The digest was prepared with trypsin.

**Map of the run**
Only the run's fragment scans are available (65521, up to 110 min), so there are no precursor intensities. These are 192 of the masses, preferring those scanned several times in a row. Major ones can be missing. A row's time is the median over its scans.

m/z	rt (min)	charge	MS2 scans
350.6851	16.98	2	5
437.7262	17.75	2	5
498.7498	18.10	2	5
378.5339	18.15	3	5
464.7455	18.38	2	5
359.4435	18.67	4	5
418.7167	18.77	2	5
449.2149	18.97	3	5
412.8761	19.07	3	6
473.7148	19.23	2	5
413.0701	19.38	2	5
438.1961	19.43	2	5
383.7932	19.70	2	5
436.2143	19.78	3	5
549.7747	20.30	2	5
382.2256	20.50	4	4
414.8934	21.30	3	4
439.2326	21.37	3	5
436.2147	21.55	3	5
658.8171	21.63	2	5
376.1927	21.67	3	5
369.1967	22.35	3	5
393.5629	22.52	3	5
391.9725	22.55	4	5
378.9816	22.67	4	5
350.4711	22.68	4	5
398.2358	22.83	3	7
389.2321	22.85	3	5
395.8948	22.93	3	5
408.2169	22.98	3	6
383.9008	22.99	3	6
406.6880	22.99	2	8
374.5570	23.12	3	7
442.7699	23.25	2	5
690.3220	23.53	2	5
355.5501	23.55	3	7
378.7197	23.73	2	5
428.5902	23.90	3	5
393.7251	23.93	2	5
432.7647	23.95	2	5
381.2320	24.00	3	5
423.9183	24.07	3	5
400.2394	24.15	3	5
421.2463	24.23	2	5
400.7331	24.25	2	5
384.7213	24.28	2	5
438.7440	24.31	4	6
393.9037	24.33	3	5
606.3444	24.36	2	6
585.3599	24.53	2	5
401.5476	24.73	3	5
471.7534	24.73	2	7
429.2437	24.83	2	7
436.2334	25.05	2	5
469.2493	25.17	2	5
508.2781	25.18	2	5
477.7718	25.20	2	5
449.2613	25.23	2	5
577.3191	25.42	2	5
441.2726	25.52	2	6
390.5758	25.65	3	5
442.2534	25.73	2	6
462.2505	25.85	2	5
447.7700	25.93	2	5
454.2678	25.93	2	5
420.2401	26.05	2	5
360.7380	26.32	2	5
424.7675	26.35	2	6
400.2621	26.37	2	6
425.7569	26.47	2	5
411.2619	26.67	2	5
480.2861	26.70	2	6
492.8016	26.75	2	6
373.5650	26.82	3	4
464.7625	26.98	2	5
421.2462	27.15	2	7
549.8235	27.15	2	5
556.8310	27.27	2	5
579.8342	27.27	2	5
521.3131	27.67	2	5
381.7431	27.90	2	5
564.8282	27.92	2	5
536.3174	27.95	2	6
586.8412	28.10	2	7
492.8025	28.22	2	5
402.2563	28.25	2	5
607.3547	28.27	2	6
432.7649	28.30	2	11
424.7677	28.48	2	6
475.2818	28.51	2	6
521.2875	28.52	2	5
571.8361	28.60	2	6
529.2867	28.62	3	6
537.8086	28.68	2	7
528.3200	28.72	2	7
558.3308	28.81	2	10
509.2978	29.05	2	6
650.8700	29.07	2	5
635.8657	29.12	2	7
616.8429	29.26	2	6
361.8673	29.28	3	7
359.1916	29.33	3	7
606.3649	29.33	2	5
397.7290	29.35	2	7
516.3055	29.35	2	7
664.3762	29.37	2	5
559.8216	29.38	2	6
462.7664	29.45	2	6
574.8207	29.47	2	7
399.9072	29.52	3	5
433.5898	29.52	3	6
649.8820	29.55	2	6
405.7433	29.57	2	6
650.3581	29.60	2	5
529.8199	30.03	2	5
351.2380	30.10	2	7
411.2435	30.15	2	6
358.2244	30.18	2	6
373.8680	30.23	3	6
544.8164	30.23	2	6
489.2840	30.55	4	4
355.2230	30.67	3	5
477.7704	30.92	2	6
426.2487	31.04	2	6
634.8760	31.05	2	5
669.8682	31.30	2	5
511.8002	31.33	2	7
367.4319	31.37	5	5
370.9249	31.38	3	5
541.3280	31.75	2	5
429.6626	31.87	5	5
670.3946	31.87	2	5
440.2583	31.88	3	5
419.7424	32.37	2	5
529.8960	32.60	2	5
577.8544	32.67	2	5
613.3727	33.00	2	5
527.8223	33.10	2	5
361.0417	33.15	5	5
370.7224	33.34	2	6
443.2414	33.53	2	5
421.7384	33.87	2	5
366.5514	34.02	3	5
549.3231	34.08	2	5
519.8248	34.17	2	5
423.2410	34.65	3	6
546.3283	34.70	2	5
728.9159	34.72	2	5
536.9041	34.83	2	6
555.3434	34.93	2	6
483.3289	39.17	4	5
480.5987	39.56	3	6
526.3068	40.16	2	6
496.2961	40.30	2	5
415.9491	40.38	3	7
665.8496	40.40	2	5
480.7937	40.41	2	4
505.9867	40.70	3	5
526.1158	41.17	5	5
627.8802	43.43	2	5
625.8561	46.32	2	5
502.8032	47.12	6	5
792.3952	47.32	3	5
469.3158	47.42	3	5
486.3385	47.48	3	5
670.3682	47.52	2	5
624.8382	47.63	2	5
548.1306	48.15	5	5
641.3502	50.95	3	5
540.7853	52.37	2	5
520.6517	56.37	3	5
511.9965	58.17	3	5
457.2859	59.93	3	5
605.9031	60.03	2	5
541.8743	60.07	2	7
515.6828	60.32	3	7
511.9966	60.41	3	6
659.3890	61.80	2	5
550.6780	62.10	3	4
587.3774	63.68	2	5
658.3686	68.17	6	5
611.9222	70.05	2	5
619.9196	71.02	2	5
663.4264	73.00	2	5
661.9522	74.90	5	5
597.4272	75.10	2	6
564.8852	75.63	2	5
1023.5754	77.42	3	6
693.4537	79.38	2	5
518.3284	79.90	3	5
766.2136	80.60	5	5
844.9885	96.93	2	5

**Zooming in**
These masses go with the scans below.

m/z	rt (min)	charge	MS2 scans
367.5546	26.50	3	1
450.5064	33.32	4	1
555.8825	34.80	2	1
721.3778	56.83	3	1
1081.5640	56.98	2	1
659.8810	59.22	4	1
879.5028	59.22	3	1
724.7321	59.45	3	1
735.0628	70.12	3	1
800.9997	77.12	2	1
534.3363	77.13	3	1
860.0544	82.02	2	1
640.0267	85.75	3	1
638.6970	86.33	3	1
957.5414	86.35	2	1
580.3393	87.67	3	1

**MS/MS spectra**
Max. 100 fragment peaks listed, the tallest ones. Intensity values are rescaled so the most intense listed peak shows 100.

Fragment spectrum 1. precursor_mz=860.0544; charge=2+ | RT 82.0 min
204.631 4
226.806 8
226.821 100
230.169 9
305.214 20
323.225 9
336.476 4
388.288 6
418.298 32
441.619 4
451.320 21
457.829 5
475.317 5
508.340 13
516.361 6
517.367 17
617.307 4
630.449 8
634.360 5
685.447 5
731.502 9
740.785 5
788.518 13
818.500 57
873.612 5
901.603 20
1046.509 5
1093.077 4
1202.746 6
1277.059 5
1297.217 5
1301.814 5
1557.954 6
Annotated peaks: 451.320 y1 +K(+304.21); 508.340 y2 +G; 818.500 y5 +PNV; 1202.746 y9; 1301.814 y10 +V; 418.298 b1 +(+304.21)-I; 517.367 b2 +V; 630.449 b3 +L; 731.502 b4 +T; 788.518 b5 +G; 901.603 b6 +L; 873.612 a6; 305.214 whole tag
Candidates, best first:
1. (+304.21)-IVLTGLPNVGK(+304.21) (99%)

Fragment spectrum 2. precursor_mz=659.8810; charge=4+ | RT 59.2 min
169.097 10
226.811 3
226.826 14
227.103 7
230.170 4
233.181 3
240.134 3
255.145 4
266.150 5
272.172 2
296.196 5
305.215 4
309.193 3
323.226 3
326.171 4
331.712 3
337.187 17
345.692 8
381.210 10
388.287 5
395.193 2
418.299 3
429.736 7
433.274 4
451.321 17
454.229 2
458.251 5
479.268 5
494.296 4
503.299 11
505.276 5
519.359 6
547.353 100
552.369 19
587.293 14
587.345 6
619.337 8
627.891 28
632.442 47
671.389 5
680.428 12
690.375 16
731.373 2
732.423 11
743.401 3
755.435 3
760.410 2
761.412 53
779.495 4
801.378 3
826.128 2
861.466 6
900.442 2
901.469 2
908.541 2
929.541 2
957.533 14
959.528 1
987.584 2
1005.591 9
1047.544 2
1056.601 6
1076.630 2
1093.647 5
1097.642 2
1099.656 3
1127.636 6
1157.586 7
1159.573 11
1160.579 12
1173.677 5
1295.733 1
Annotated peaks: 451.321 y1 +K(+304.21); 552.369 y2 +T; 680.428 y3 +Q; 779.495 y4 +V; 908.541 y5 +E; 1005.591 y6 +P; 503.299 y6++; 1076.630 y7 +A; 1173.677 y8 +P; 587.345 y8++; 671.389 y10++ +PA; 755.435 y12++ +PA; 433.274 b1 +(+304.21)-Q; 619.337 b3 +GE; 690.375 b4 +A; 761.412 b5 +A; 957.533 b7 +PV; 1056.601 b8 +V; 1127.636 b9 +A; 1295.733 b11 +PA; 331.712 y3-H2O++; 987.584 y6-H2O; 494.296 y6-H2O++; 929.541 y16-H2O++; 743.401 b5-H2O; 240.134 int(AAP); 266.150 int(PAP); 296.196 int(PVV); 326.171 int(PEV); 337.187 int(APAP); 395.193 int(PAPE); 454.229 int(PEVQ); 505.276 int(PAPAPA); 305.215 whole tag
Candidates, best first:
1. (+304.21)-QGEAAPVVAPAPAPAPEVQTK(+304.21) (90%)

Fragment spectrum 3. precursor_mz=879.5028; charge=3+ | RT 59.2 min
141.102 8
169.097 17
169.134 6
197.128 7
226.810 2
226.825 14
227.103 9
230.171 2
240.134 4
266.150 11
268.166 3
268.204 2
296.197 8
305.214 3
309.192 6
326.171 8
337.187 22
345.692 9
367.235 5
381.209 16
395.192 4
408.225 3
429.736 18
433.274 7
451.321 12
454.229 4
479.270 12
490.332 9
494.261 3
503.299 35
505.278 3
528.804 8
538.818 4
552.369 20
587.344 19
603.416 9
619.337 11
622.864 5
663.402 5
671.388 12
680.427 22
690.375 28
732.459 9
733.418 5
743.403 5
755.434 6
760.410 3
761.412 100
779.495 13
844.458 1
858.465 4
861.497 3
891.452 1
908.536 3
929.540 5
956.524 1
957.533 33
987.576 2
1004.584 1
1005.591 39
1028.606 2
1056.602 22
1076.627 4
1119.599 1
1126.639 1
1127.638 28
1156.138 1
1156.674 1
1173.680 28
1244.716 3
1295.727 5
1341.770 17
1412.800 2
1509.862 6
The same neutral mass as scan 2, in a different charge state and at about the same time. The peaks in common include that scan's y5, y6, y6++, y7, y8, y8++, y10++ and y12++.
Annotated peaks: 451.321 y1 +K(+304.21); 552.369 y2 +T; 680.427 y3 +Q; 779.495 y4 +V; 908.536 y5 +E; 1005.591 y6 +P; 503.299 y6++; 1076.627 y7 +A; 538.818 y7++; 1173.680 y8 +P; 587.344 y8++; 1244.716 y9 +A; 622.864 y9++; 1341.770 y10 +P; 671.388 y10++; 1412.800 y11 +A; 1509.862 y12 +P; 755.434 y12++; 433.274 b1 +(+304.21)-Q; 619.337 b3 +GE; 690.375 b4 +A; 761.412 b5 +A; 858.465 b6 +P; 957.533 b7 +V; 1056.602 b8 +V; 1127.638 b9 +A; 1295.727 b11 +PA; 663.402 y3-NH3; 987.576 y6-H2O; 929.540 y16-H2O++; 743.403 b5-H2O; 733.418 a5; 1028.606 a8; 141.102 int(AP-CO); 169.097 int(AP); 169.134 int(PV-CO); 197.128 int(PV); 227.103 int(PE); 240.134 int(AAP); 266.150 int(PAP); 268.166 int(APV); 296.197 int(PVV); 326.171 int(PEV); 337.187 int(APAP); 367.235 int(APVV); 395.192 int(PAPE); 454.229 int(PEVQ); 494.261 int(PAPEV); 505.278 int(PAPAPA); 305.214 whole tag
Candidates, best first:
1. (+304.21)-QGEAAPVVAPAPAPAPEVQTK(+304.21) (99%)

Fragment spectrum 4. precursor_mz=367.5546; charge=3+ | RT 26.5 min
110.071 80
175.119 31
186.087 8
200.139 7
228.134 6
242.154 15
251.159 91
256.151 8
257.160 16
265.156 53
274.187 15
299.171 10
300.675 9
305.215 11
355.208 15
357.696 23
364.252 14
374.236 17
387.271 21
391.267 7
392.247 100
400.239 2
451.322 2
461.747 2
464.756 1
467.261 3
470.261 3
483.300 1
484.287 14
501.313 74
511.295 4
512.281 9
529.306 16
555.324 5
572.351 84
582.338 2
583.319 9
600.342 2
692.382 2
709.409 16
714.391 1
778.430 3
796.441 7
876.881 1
Annotated peaks: 175.119 y1 +R; 274.187 y2 +V; 387.271 y3 +I; 501.313 y4 +N; 251.159 y4++; 572.351 y5 +A; 709.409 y6 +H; 355.208 y6++; 392.247 b1 +(+304.21)-S; 529.306 b2 +H; 265.156 b2++; 600.342 b3 +A; 300.675 b3++; 714.391 b4 +N; 357.696 b4++; 257.160 y2-NH3; 483.300 y4-H2O; 484.287 y4-NH3; 555.324 y5-NH3; 692.382 y6-NH3; 511.295 b2-H2O; 256.151 b2-H2O++; 364.252 a1; 186.087 int(AN); 200.139 int(NI-CO); 228.134 int(NI); 299.171 int(ANI); 110.071 imm(H); 305.215 whole tag
Candidates, best first:
1. (+304.21)-SHANIVR (99%)

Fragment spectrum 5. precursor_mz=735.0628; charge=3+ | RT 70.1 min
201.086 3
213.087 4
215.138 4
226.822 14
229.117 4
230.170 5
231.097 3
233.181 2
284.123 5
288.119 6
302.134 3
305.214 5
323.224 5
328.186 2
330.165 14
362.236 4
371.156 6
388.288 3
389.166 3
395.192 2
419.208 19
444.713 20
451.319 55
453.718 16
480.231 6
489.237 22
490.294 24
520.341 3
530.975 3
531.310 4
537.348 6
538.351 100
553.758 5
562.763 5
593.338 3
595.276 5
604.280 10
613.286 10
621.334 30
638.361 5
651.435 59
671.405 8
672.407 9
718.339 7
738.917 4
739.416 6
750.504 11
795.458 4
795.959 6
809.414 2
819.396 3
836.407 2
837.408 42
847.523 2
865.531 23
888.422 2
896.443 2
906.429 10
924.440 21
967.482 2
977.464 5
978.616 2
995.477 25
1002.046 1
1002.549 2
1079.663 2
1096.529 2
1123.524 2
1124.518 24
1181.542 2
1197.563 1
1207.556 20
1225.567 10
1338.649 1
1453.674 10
Annotated peaks: 451.319 y1 +K(+304.21); 538.351 y2 +S; 651.435 y3 +L; 750.504 y4 +V; 865.531 y5 +D; 978.616 y6 +I; 1079.663 y7 +T; 362.236 b1 +(+304.21)-G; 490.294 b2 +Q; 621.334 b3 +M; 837.408 b5 +N(+0.98)T; 924.440 b6 +S; 995.477 b7 +A; 1124.518 b8 +E; 1225.567 b9 +T; 1338.649 b10 +I; 1453.674 b11 +D; 520.341 y2-H2O; 847.523 y5-H2O; 819.396 b5-H2O; 906.429 b6-H2O; 977.464 b7-H2O; 1207.556 b9-H2O; 593.338 a3; 809.414 a5; 896.443 a6; 967.482 a7; 1096.529 a8; 201.086 int(AE); 213.087 int(ET-H2O); 215.138 int(TI); 229.117 int(ID); 231.097 int(ET); 284.123 int(AET-H2O); 288.119 int(SAE); 302.134 int(AET); 328.186 int(IDV); 330.165 int(TID); 389.166 int(TSAE); 305.214 whole tag
Candidates, best first:
1. (+304.21)-GQMN(+0.98)TSAETIDVLSK(+304.21) (95%)

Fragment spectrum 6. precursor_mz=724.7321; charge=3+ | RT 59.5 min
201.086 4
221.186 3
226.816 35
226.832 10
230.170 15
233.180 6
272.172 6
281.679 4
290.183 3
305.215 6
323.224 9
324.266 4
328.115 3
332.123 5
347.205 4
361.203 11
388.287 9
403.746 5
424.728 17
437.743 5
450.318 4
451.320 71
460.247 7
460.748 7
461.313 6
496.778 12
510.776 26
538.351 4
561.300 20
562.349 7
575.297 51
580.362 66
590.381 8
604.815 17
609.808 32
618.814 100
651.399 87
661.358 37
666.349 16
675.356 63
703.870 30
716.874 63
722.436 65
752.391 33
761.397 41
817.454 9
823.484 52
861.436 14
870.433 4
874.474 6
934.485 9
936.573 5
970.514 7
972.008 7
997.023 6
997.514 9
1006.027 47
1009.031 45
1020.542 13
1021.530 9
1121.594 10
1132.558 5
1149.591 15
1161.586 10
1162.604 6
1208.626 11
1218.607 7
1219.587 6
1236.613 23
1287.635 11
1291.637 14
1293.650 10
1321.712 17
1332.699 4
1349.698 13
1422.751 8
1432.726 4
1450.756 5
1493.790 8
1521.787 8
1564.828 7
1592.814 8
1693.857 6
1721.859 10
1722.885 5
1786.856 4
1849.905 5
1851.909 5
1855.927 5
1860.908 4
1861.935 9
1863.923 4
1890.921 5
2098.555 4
Annotated peaks: 451.320 y1 +K(+304.21); 580.362 y2 +E; 651.399 y3 +A; 722.436 y4 +A; 823.484 y5 +T; 936.573 y6 +L; 461.313 b1 +(+304.21)-R; 361.203 b3++ +ME; 1020.542 b6 +LGE; 510.776 b6++; 1149.591 b7 +E; 575.297 b7++; 1236.613 b8 +S; 618.814 b8++; 1349.698 b9 +L; 675.356 b9++; 1450.756 b10 +T; 1521.787 b11 +A; 761.397 b11++; 1592.814 b12 +A; 1721.859 b13 +E; 861.436 b13++; 562.349 y2-H2O; 281.679 y2-H2O++; 1693.857 y13-H2O; 817.454 b4-NH3; 874.474 b5-NH3; 437.743 b5-NH3++; 1132.558 b7-NH3; 1218.607 b8-H2O; 1219.587 b8-NH3; 609.808 b8-H2O++; 666.349 b9-H2O++; 716.874 b10-H2O++; 752.391 b11-H2O++; 1121.594 a7; 1208.626 a8; 1321.712 a9; 1422.751 a10; 1493.790 a11; 1564.828 a12; 201.086 int(AE); 305.215 whole tag
Candidates, best first:
1. (+304.21)-RMELGEESLTAAEK(+304.21) (99%)

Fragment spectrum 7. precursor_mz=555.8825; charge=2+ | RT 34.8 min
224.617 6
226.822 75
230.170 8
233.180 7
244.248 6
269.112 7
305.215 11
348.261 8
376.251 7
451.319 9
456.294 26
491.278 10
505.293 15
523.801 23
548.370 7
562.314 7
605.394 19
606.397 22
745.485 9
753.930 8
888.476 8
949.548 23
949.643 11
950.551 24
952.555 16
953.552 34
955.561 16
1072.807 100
Annotated peaks: no ion series assigned
Candidates, best first: no peptide assigned

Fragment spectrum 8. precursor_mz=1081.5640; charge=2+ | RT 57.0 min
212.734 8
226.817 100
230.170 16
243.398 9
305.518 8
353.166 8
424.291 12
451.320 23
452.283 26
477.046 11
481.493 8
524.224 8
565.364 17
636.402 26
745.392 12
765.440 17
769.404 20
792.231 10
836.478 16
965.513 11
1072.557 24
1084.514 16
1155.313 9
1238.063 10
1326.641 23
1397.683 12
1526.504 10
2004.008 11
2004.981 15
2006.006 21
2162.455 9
Annotated peaks: 451.320 y1 +K(+304.21); 565.364 y2 +N; 636.402 y3 +A; 765.440 y4 +E; 836.478 y5 +A; 965.513 y6 +E; 452.283 b1 +(+304.21)-F; 769.404 b4 +STE; 1084.514 b7 +NSN; 1326.641 b9 +LE; 1397.683 b10 +A; 424.291 a1; 1072.557 precursor-H2O++
Candidates, best first:
1. (+304.21)-FSTENSNLEAEANK(+304.21) (99%)

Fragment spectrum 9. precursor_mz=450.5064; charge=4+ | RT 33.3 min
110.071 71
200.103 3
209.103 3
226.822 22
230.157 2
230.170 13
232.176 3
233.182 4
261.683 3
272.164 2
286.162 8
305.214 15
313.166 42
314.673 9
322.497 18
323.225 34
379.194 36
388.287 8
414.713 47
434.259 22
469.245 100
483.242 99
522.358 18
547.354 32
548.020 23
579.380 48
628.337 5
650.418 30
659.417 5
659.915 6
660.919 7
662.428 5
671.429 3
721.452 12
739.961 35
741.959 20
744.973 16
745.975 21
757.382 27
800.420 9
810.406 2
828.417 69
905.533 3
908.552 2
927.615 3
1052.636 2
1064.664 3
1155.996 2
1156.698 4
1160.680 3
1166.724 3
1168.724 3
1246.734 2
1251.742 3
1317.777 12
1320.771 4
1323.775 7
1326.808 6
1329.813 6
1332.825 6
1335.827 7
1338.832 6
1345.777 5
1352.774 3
Annotated peaks: 522.358 y2 +AK(+304.21); 261.683 y2++; 579.380 y3 +G; 650.418 y4 +A; 721.452 y5 +A; 434.259 b1 +(+304.21)-E; 286.162 b2++ +H; 628.337 b3 +G; 314.673 b3++; 757.382 b4 +E; 379.194 b4++; 828.417 b5 +A; 414.713 b5++; 483.242 b6++ +H; 322.497 b6+++; 810.406 b5-H2O; 800.420 a5; 200.103 int(AAG); 209.103 int(AH); 110.071 imm(H); 305.214 whole tag
Candidates, best first:
1. (+304.21)-EHGEAHIAAGAK(+304.21) (65%)
2. (+304.21)-EHGEAHLAAGAK(+304.21) (35%)
Mass alone cannot separate the I and L versions.

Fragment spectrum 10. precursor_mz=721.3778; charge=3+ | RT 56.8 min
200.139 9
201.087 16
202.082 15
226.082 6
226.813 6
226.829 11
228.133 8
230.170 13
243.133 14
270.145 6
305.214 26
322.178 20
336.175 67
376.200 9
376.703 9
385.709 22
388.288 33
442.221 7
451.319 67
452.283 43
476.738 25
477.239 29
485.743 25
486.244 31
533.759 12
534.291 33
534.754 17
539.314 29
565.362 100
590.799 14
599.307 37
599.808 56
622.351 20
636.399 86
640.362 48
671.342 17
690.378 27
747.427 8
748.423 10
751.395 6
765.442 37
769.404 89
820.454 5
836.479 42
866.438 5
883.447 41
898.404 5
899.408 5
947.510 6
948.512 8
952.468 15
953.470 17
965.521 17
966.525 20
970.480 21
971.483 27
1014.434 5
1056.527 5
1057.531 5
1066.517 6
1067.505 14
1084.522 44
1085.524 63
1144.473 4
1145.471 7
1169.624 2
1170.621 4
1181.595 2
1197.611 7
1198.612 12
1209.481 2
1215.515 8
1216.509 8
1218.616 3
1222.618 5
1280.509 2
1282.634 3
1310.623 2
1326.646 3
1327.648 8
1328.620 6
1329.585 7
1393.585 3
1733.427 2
The same neutral mass as scan 8, in a different charge state and at about the same time. Recurring here: scan 8's b7, b9, y1, y2, y3, y4, y5 and y6.
Annotated peaks: 451.319 y1 +K(+304.21); 565.362 y2 +N; 636.399 y3 +A; 765.442 y4 +E; 836.479 y5 +A; 965.521 y6 +E; 452.283 b1 +(+304.21)-F; 539.314 b2 +S; 640.362 b3 +T; 769.404 b4 +E; 883.447 b5 +N; 970.480 b6 +S; 1084.522 b7 +N; 1197.611 b8 +L; 1326.646 b9 +E; 747.427 y4-H2O; 947.510 y6-H2O; 622.351 b3-H2O; 751.395 b4-H2O; 952.468 b6-H2O; 1066.517 b7-H2O; 1067.505 b7-NH3; 1056.527 a7; 200.139 int(NL-CO); 201.087 int(EA); 202.082 int(NS); 228.133 int(NL); 243.133 int(LE); 305.214 whole tag; 953.470 b6-H2O M+1; 966.525 y6 M+1; 1057.531 a7 M+1
Candidates, best first:
1. (+304.21)-FSTENSNLEAEANK(+304.21) (99%)

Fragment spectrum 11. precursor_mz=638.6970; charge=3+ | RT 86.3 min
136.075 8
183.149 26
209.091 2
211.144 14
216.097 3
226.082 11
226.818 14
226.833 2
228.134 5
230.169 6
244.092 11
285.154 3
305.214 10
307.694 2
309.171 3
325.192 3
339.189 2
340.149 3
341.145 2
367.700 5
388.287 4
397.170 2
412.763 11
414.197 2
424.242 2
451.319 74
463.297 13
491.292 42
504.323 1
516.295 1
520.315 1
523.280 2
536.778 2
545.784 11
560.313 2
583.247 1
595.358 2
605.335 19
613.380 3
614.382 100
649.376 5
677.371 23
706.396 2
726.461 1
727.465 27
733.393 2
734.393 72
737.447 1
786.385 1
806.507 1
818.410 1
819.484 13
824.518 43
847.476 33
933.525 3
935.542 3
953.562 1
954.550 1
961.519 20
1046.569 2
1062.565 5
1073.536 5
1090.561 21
Annotated peaks: 451.319 y1 +K(+304.21); 614.382 y2 +Y; 307.694 y2++; 727.465 y3 +L; 824.518 y4 +P; 412.763 y4++; 953.562 y5 +E; 491.292 b1 +(+304.21)-W; 677.371 b2 +W; 734.393 b3 +G; 847.476 b4 +L; 961.519 b5 +N; 1090.561 b6 +E; 806.507 y4-H2O; 935.542 y5-H2O; 1073.536 b6-NH3; 463.297 a1; 649.376 a2; 706.396 a3; 819.484 a4; 933.525 a5; 1062.565 a6; 183.149 int(PL-CO); 211.144 int(PL); 216.097 int(NE-CO); 226.082 int(NE-H2O); 228.134 int(LN); 244.092 int(NE); 285.154 int(GLN); 341.145 int(NEP); 414.197 int(GLNE); 136.075 imm(Y); 305.214 whole tag
Candidates, best first:
1. (+304.21)-WWGLNEPLYK(+304.21) (99%)

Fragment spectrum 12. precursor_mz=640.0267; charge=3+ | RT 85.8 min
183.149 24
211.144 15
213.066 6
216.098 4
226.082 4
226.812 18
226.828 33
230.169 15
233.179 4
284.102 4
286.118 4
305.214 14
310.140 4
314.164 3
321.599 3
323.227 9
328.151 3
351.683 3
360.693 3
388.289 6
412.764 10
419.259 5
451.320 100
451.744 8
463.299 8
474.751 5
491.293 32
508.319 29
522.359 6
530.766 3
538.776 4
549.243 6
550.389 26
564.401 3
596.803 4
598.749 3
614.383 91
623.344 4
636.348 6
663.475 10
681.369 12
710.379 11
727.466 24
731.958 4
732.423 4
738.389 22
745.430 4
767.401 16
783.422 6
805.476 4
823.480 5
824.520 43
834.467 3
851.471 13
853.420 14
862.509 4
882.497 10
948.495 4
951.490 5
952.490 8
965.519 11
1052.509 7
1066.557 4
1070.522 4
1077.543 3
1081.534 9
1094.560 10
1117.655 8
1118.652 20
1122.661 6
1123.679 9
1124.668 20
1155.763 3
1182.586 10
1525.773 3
Compared with scan 11, this peptide measures about 3.99 Da heavier. Shared peaks include that scan's b1, y1, y2, y3, y4 and y4++. Moved by the same mass: scan 11's b2 to 681.369, b3 to 738.389, b4 to 851.471, b5 to 965.519, b6 to 1094.560.
Annotated peaks: 451.320 y1 +K(+304.21); 614.383 y2 +Y; 727.466 y3 +L; 824.520 y4 +P; 412.764 y4++; 491.293 b1 +(+304.21)-W; 681.369 b2 +W(+3.99); 738.389 b3 +G; 851.471 b4 +L; 965.519 b5 +N; 1094.560 b6 +E; 948.495 b5-NH3; 463.299 a1; 823.480 a4; 1066.557 a6; 183.149 int(PL-CO); 211.144 int(PL); 305.214 whole tag
Candidates, best first:
1. (+304.21)-WW(+3.99)GLNEPLYK(+304.21) (90%)

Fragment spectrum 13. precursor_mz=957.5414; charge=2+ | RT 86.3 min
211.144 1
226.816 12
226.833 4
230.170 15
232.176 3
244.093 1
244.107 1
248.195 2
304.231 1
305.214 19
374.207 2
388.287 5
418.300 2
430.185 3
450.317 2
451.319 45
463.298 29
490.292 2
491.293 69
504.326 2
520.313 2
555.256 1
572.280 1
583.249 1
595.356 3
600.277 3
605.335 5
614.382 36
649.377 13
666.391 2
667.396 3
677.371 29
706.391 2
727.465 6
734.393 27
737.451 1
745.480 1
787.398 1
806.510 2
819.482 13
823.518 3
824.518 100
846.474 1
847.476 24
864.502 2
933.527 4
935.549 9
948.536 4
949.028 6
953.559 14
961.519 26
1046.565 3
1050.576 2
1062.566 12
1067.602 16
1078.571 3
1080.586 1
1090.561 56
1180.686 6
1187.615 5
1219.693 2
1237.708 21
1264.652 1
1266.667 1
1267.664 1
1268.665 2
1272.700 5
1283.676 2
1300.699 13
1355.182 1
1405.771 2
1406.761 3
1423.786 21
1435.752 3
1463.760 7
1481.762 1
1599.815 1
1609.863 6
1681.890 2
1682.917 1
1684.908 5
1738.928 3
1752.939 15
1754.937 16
The same neutral mass as scan 11, in a different charge state and at about the same time. The peaks in common include that scan's b4, b5, b6, y1, y2, y3, y4 and y5.
Annotated peaks: 451.319 y1 +K(+304.21); 614.382 y2 +Y; 727.465 y3 +L; 824.518 y4 +P; 953.559 y5 +E; 1067.602 y6 +N; 1180.686 y7 +L; 1237.708 y8 +G; 1423.786 y9 +W; 491.293 b1 +(+304.21)-W; 677.371 b2 +W; 734.393 b3 +G; 847.476 b4 +L; 961.519 b5 +N; 1090.561 b6 +E; 1187.615 b7 +P; 1300.699 b8 +L; 1463.760 b9 +Y; 806.510 y4-H2O; 935.549 y5-H2O; 1050.576 y6-NH3; 1219.693 y8-H2O; 1405.771 y9-H2O; 1406.761 y9-NH3; 1283.676 b8-NH3; 463.298 a1; 649.377 a2; 706.391 a3; 819.482 a4; 933.527 a5; 1062.566 a6; 1272.700 a8; 948.536 precursor-H2O++; 949.028 precursor-NH3++; 211.144 int(PL); 244.093 int(NE); 244.107 int(WG); 374.207 int(PLY); 305.214 whole tag
Candidates, best first:
1. (+304.21)-WWGLNEPLYK(+304.21) (99%)

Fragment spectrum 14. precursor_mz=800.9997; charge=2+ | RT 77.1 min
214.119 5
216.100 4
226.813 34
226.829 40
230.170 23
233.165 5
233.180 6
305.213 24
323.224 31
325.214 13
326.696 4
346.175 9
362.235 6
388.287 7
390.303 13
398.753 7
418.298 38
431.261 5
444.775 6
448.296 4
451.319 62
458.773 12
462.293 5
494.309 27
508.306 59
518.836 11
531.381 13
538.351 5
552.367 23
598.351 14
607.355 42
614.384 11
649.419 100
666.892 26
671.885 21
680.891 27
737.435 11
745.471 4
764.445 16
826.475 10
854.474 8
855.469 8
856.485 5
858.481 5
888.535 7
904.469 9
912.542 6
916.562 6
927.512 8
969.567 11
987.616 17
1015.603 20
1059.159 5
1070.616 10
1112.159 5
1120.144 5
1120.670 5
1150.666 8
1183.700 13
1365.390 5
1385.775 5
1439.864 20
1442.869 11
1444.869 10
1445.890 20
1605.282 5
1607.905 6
Annotated peaks: 451.319 y1 +K(+304.21); 614.384 y2 +Y; 912.542 y6; 969.567 y7 +G; 1070.616 y8 +T; 1183.700 y9 +L; 418.298 b1 +(+304.21)-I; 531.381 b2 +L; 987.616 b8; 1150.666 b9 +Y; 390.303 a1; 305.213 whole tag
Candidates, best first:
1. (+304.21)-ILTGLGGAYK(+304.21) (99%)

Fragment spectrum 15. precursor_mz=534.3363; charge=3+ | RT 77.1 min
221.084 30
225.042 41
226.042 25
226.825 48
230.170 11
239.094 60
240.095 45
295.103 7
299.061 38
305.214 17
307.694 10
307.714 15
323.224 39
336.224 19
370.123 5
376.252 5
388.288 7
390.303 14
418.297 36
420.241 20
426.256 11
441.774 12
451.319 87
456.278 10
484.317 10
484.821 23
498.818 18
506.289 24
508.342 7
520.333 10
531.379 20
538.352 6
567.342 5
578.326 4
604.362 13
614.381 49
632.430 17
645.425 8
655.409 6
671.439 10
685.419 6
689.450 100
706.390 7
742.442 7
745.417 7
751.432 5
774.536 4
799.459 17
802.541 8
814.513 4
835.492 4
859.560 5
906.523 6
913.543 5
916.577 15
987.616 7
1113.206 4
Same neutral mass as scan 14, at another charge and at about the same time. Recurring here: scan 14's b1, b2, b8, y1 and y2.
Annotated peaks: 451.319 y1 +K(+304.21); 614.381 y2 +Y; 307.694 y2++; 685.419 y3 +A; 742.442 y4 +G; 799.459 y5 +G; 418.297 b1 +(+304.21)-I; 531.379 b2 +L; 632.430 b3 +T; 689.450 b4 +G; 802.541 b5 +L; 859.560 b6 +G; 916.577 b7 +G; 987.616 b8 +A; 671.439 b4-H2O; 390.303 a1; 774.536 a5; 305.214 whole tag
Candidates, best first:
1. (+304.21)-ILTGLGGAYK(+304.21) (99%)

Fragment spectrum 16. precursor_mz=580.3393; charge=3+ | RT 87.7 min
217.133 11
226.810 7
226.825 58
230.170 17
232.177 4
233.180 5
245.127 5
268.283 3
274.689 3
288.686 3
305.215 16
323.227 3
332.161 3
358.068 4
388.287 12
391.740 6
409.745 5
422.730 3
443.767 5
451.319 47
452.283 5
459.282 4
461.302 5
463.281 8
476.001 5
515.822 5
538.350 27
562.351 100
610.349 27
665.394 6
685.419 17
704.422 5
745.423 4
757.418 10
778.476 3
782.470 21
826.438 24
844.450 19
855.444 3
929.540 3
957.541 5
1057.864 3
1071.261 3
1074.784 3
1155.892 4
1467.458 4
Annotated peaks: 451.319 y1 +K(+304.21); 538.350 y2 +S; 685.419 y3 +F; 782.470 y4 +P; 391.740 y4++; 463.281 b2 +(+304.21)-TG; 610.349 b3 +F; 757.418 b4 +F; 844.450 b5 +S; 957.541 b6 +I; 826.438 b5-H2O; 929.540 a6; 332.161 int(PFS); 305.215 whole tag
Candidates, best first:
1. (+304.21)-TGFFSIPFSK(+304.21) (99%)

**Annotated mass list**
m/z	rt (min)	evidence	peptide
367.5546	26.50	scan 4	(+304.21)-SHANIVR
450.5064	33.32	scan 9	(+304.21)-EHGEAHIAAGAK(+304.21) (I or L uncertain)
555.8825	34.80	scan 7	unlabelled
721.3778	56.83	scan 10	(+304.21)-FSTENSNLEAEANK(+304.21)
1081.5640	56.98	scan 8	(+304.21)-FSTENSNLEAEANK(+304.21)
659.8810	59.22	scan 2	(+304.21)-QGEAAPVVAPAPAPAPEVQTK(+304.21)
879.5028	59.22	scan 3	(+304.21)-QGEAAPVVAPAPAPAPEVQTK(+304.21)
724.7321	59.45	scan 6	(+304.21)-RMELGEESLTAAEK(+304.21)
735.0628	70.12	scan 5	(+304.21)-GQMN(+0.98)TSAETIDVLSK(+304.21)
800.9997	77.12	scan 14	(+304.21)-ILTGLGGAYK(+304.21)
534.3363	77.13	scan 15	(+304.21)-ILTGLGGAYK(+304.21)
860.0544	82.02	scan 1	(+304.21)-IVLTGLPNVGK(+304.21)
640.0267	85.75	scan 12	(+304.21)-WW(+3.99)GLNEPLYK(+304.21)
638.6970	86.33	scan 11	(+304.21)-WWGLNEPLYK(+304.21)
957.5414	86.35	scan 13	(+304.21)-WWGLNEPLYK(+304.21)
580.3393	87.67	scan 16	(+304.21)-TGFFSIPFSK(+304.21)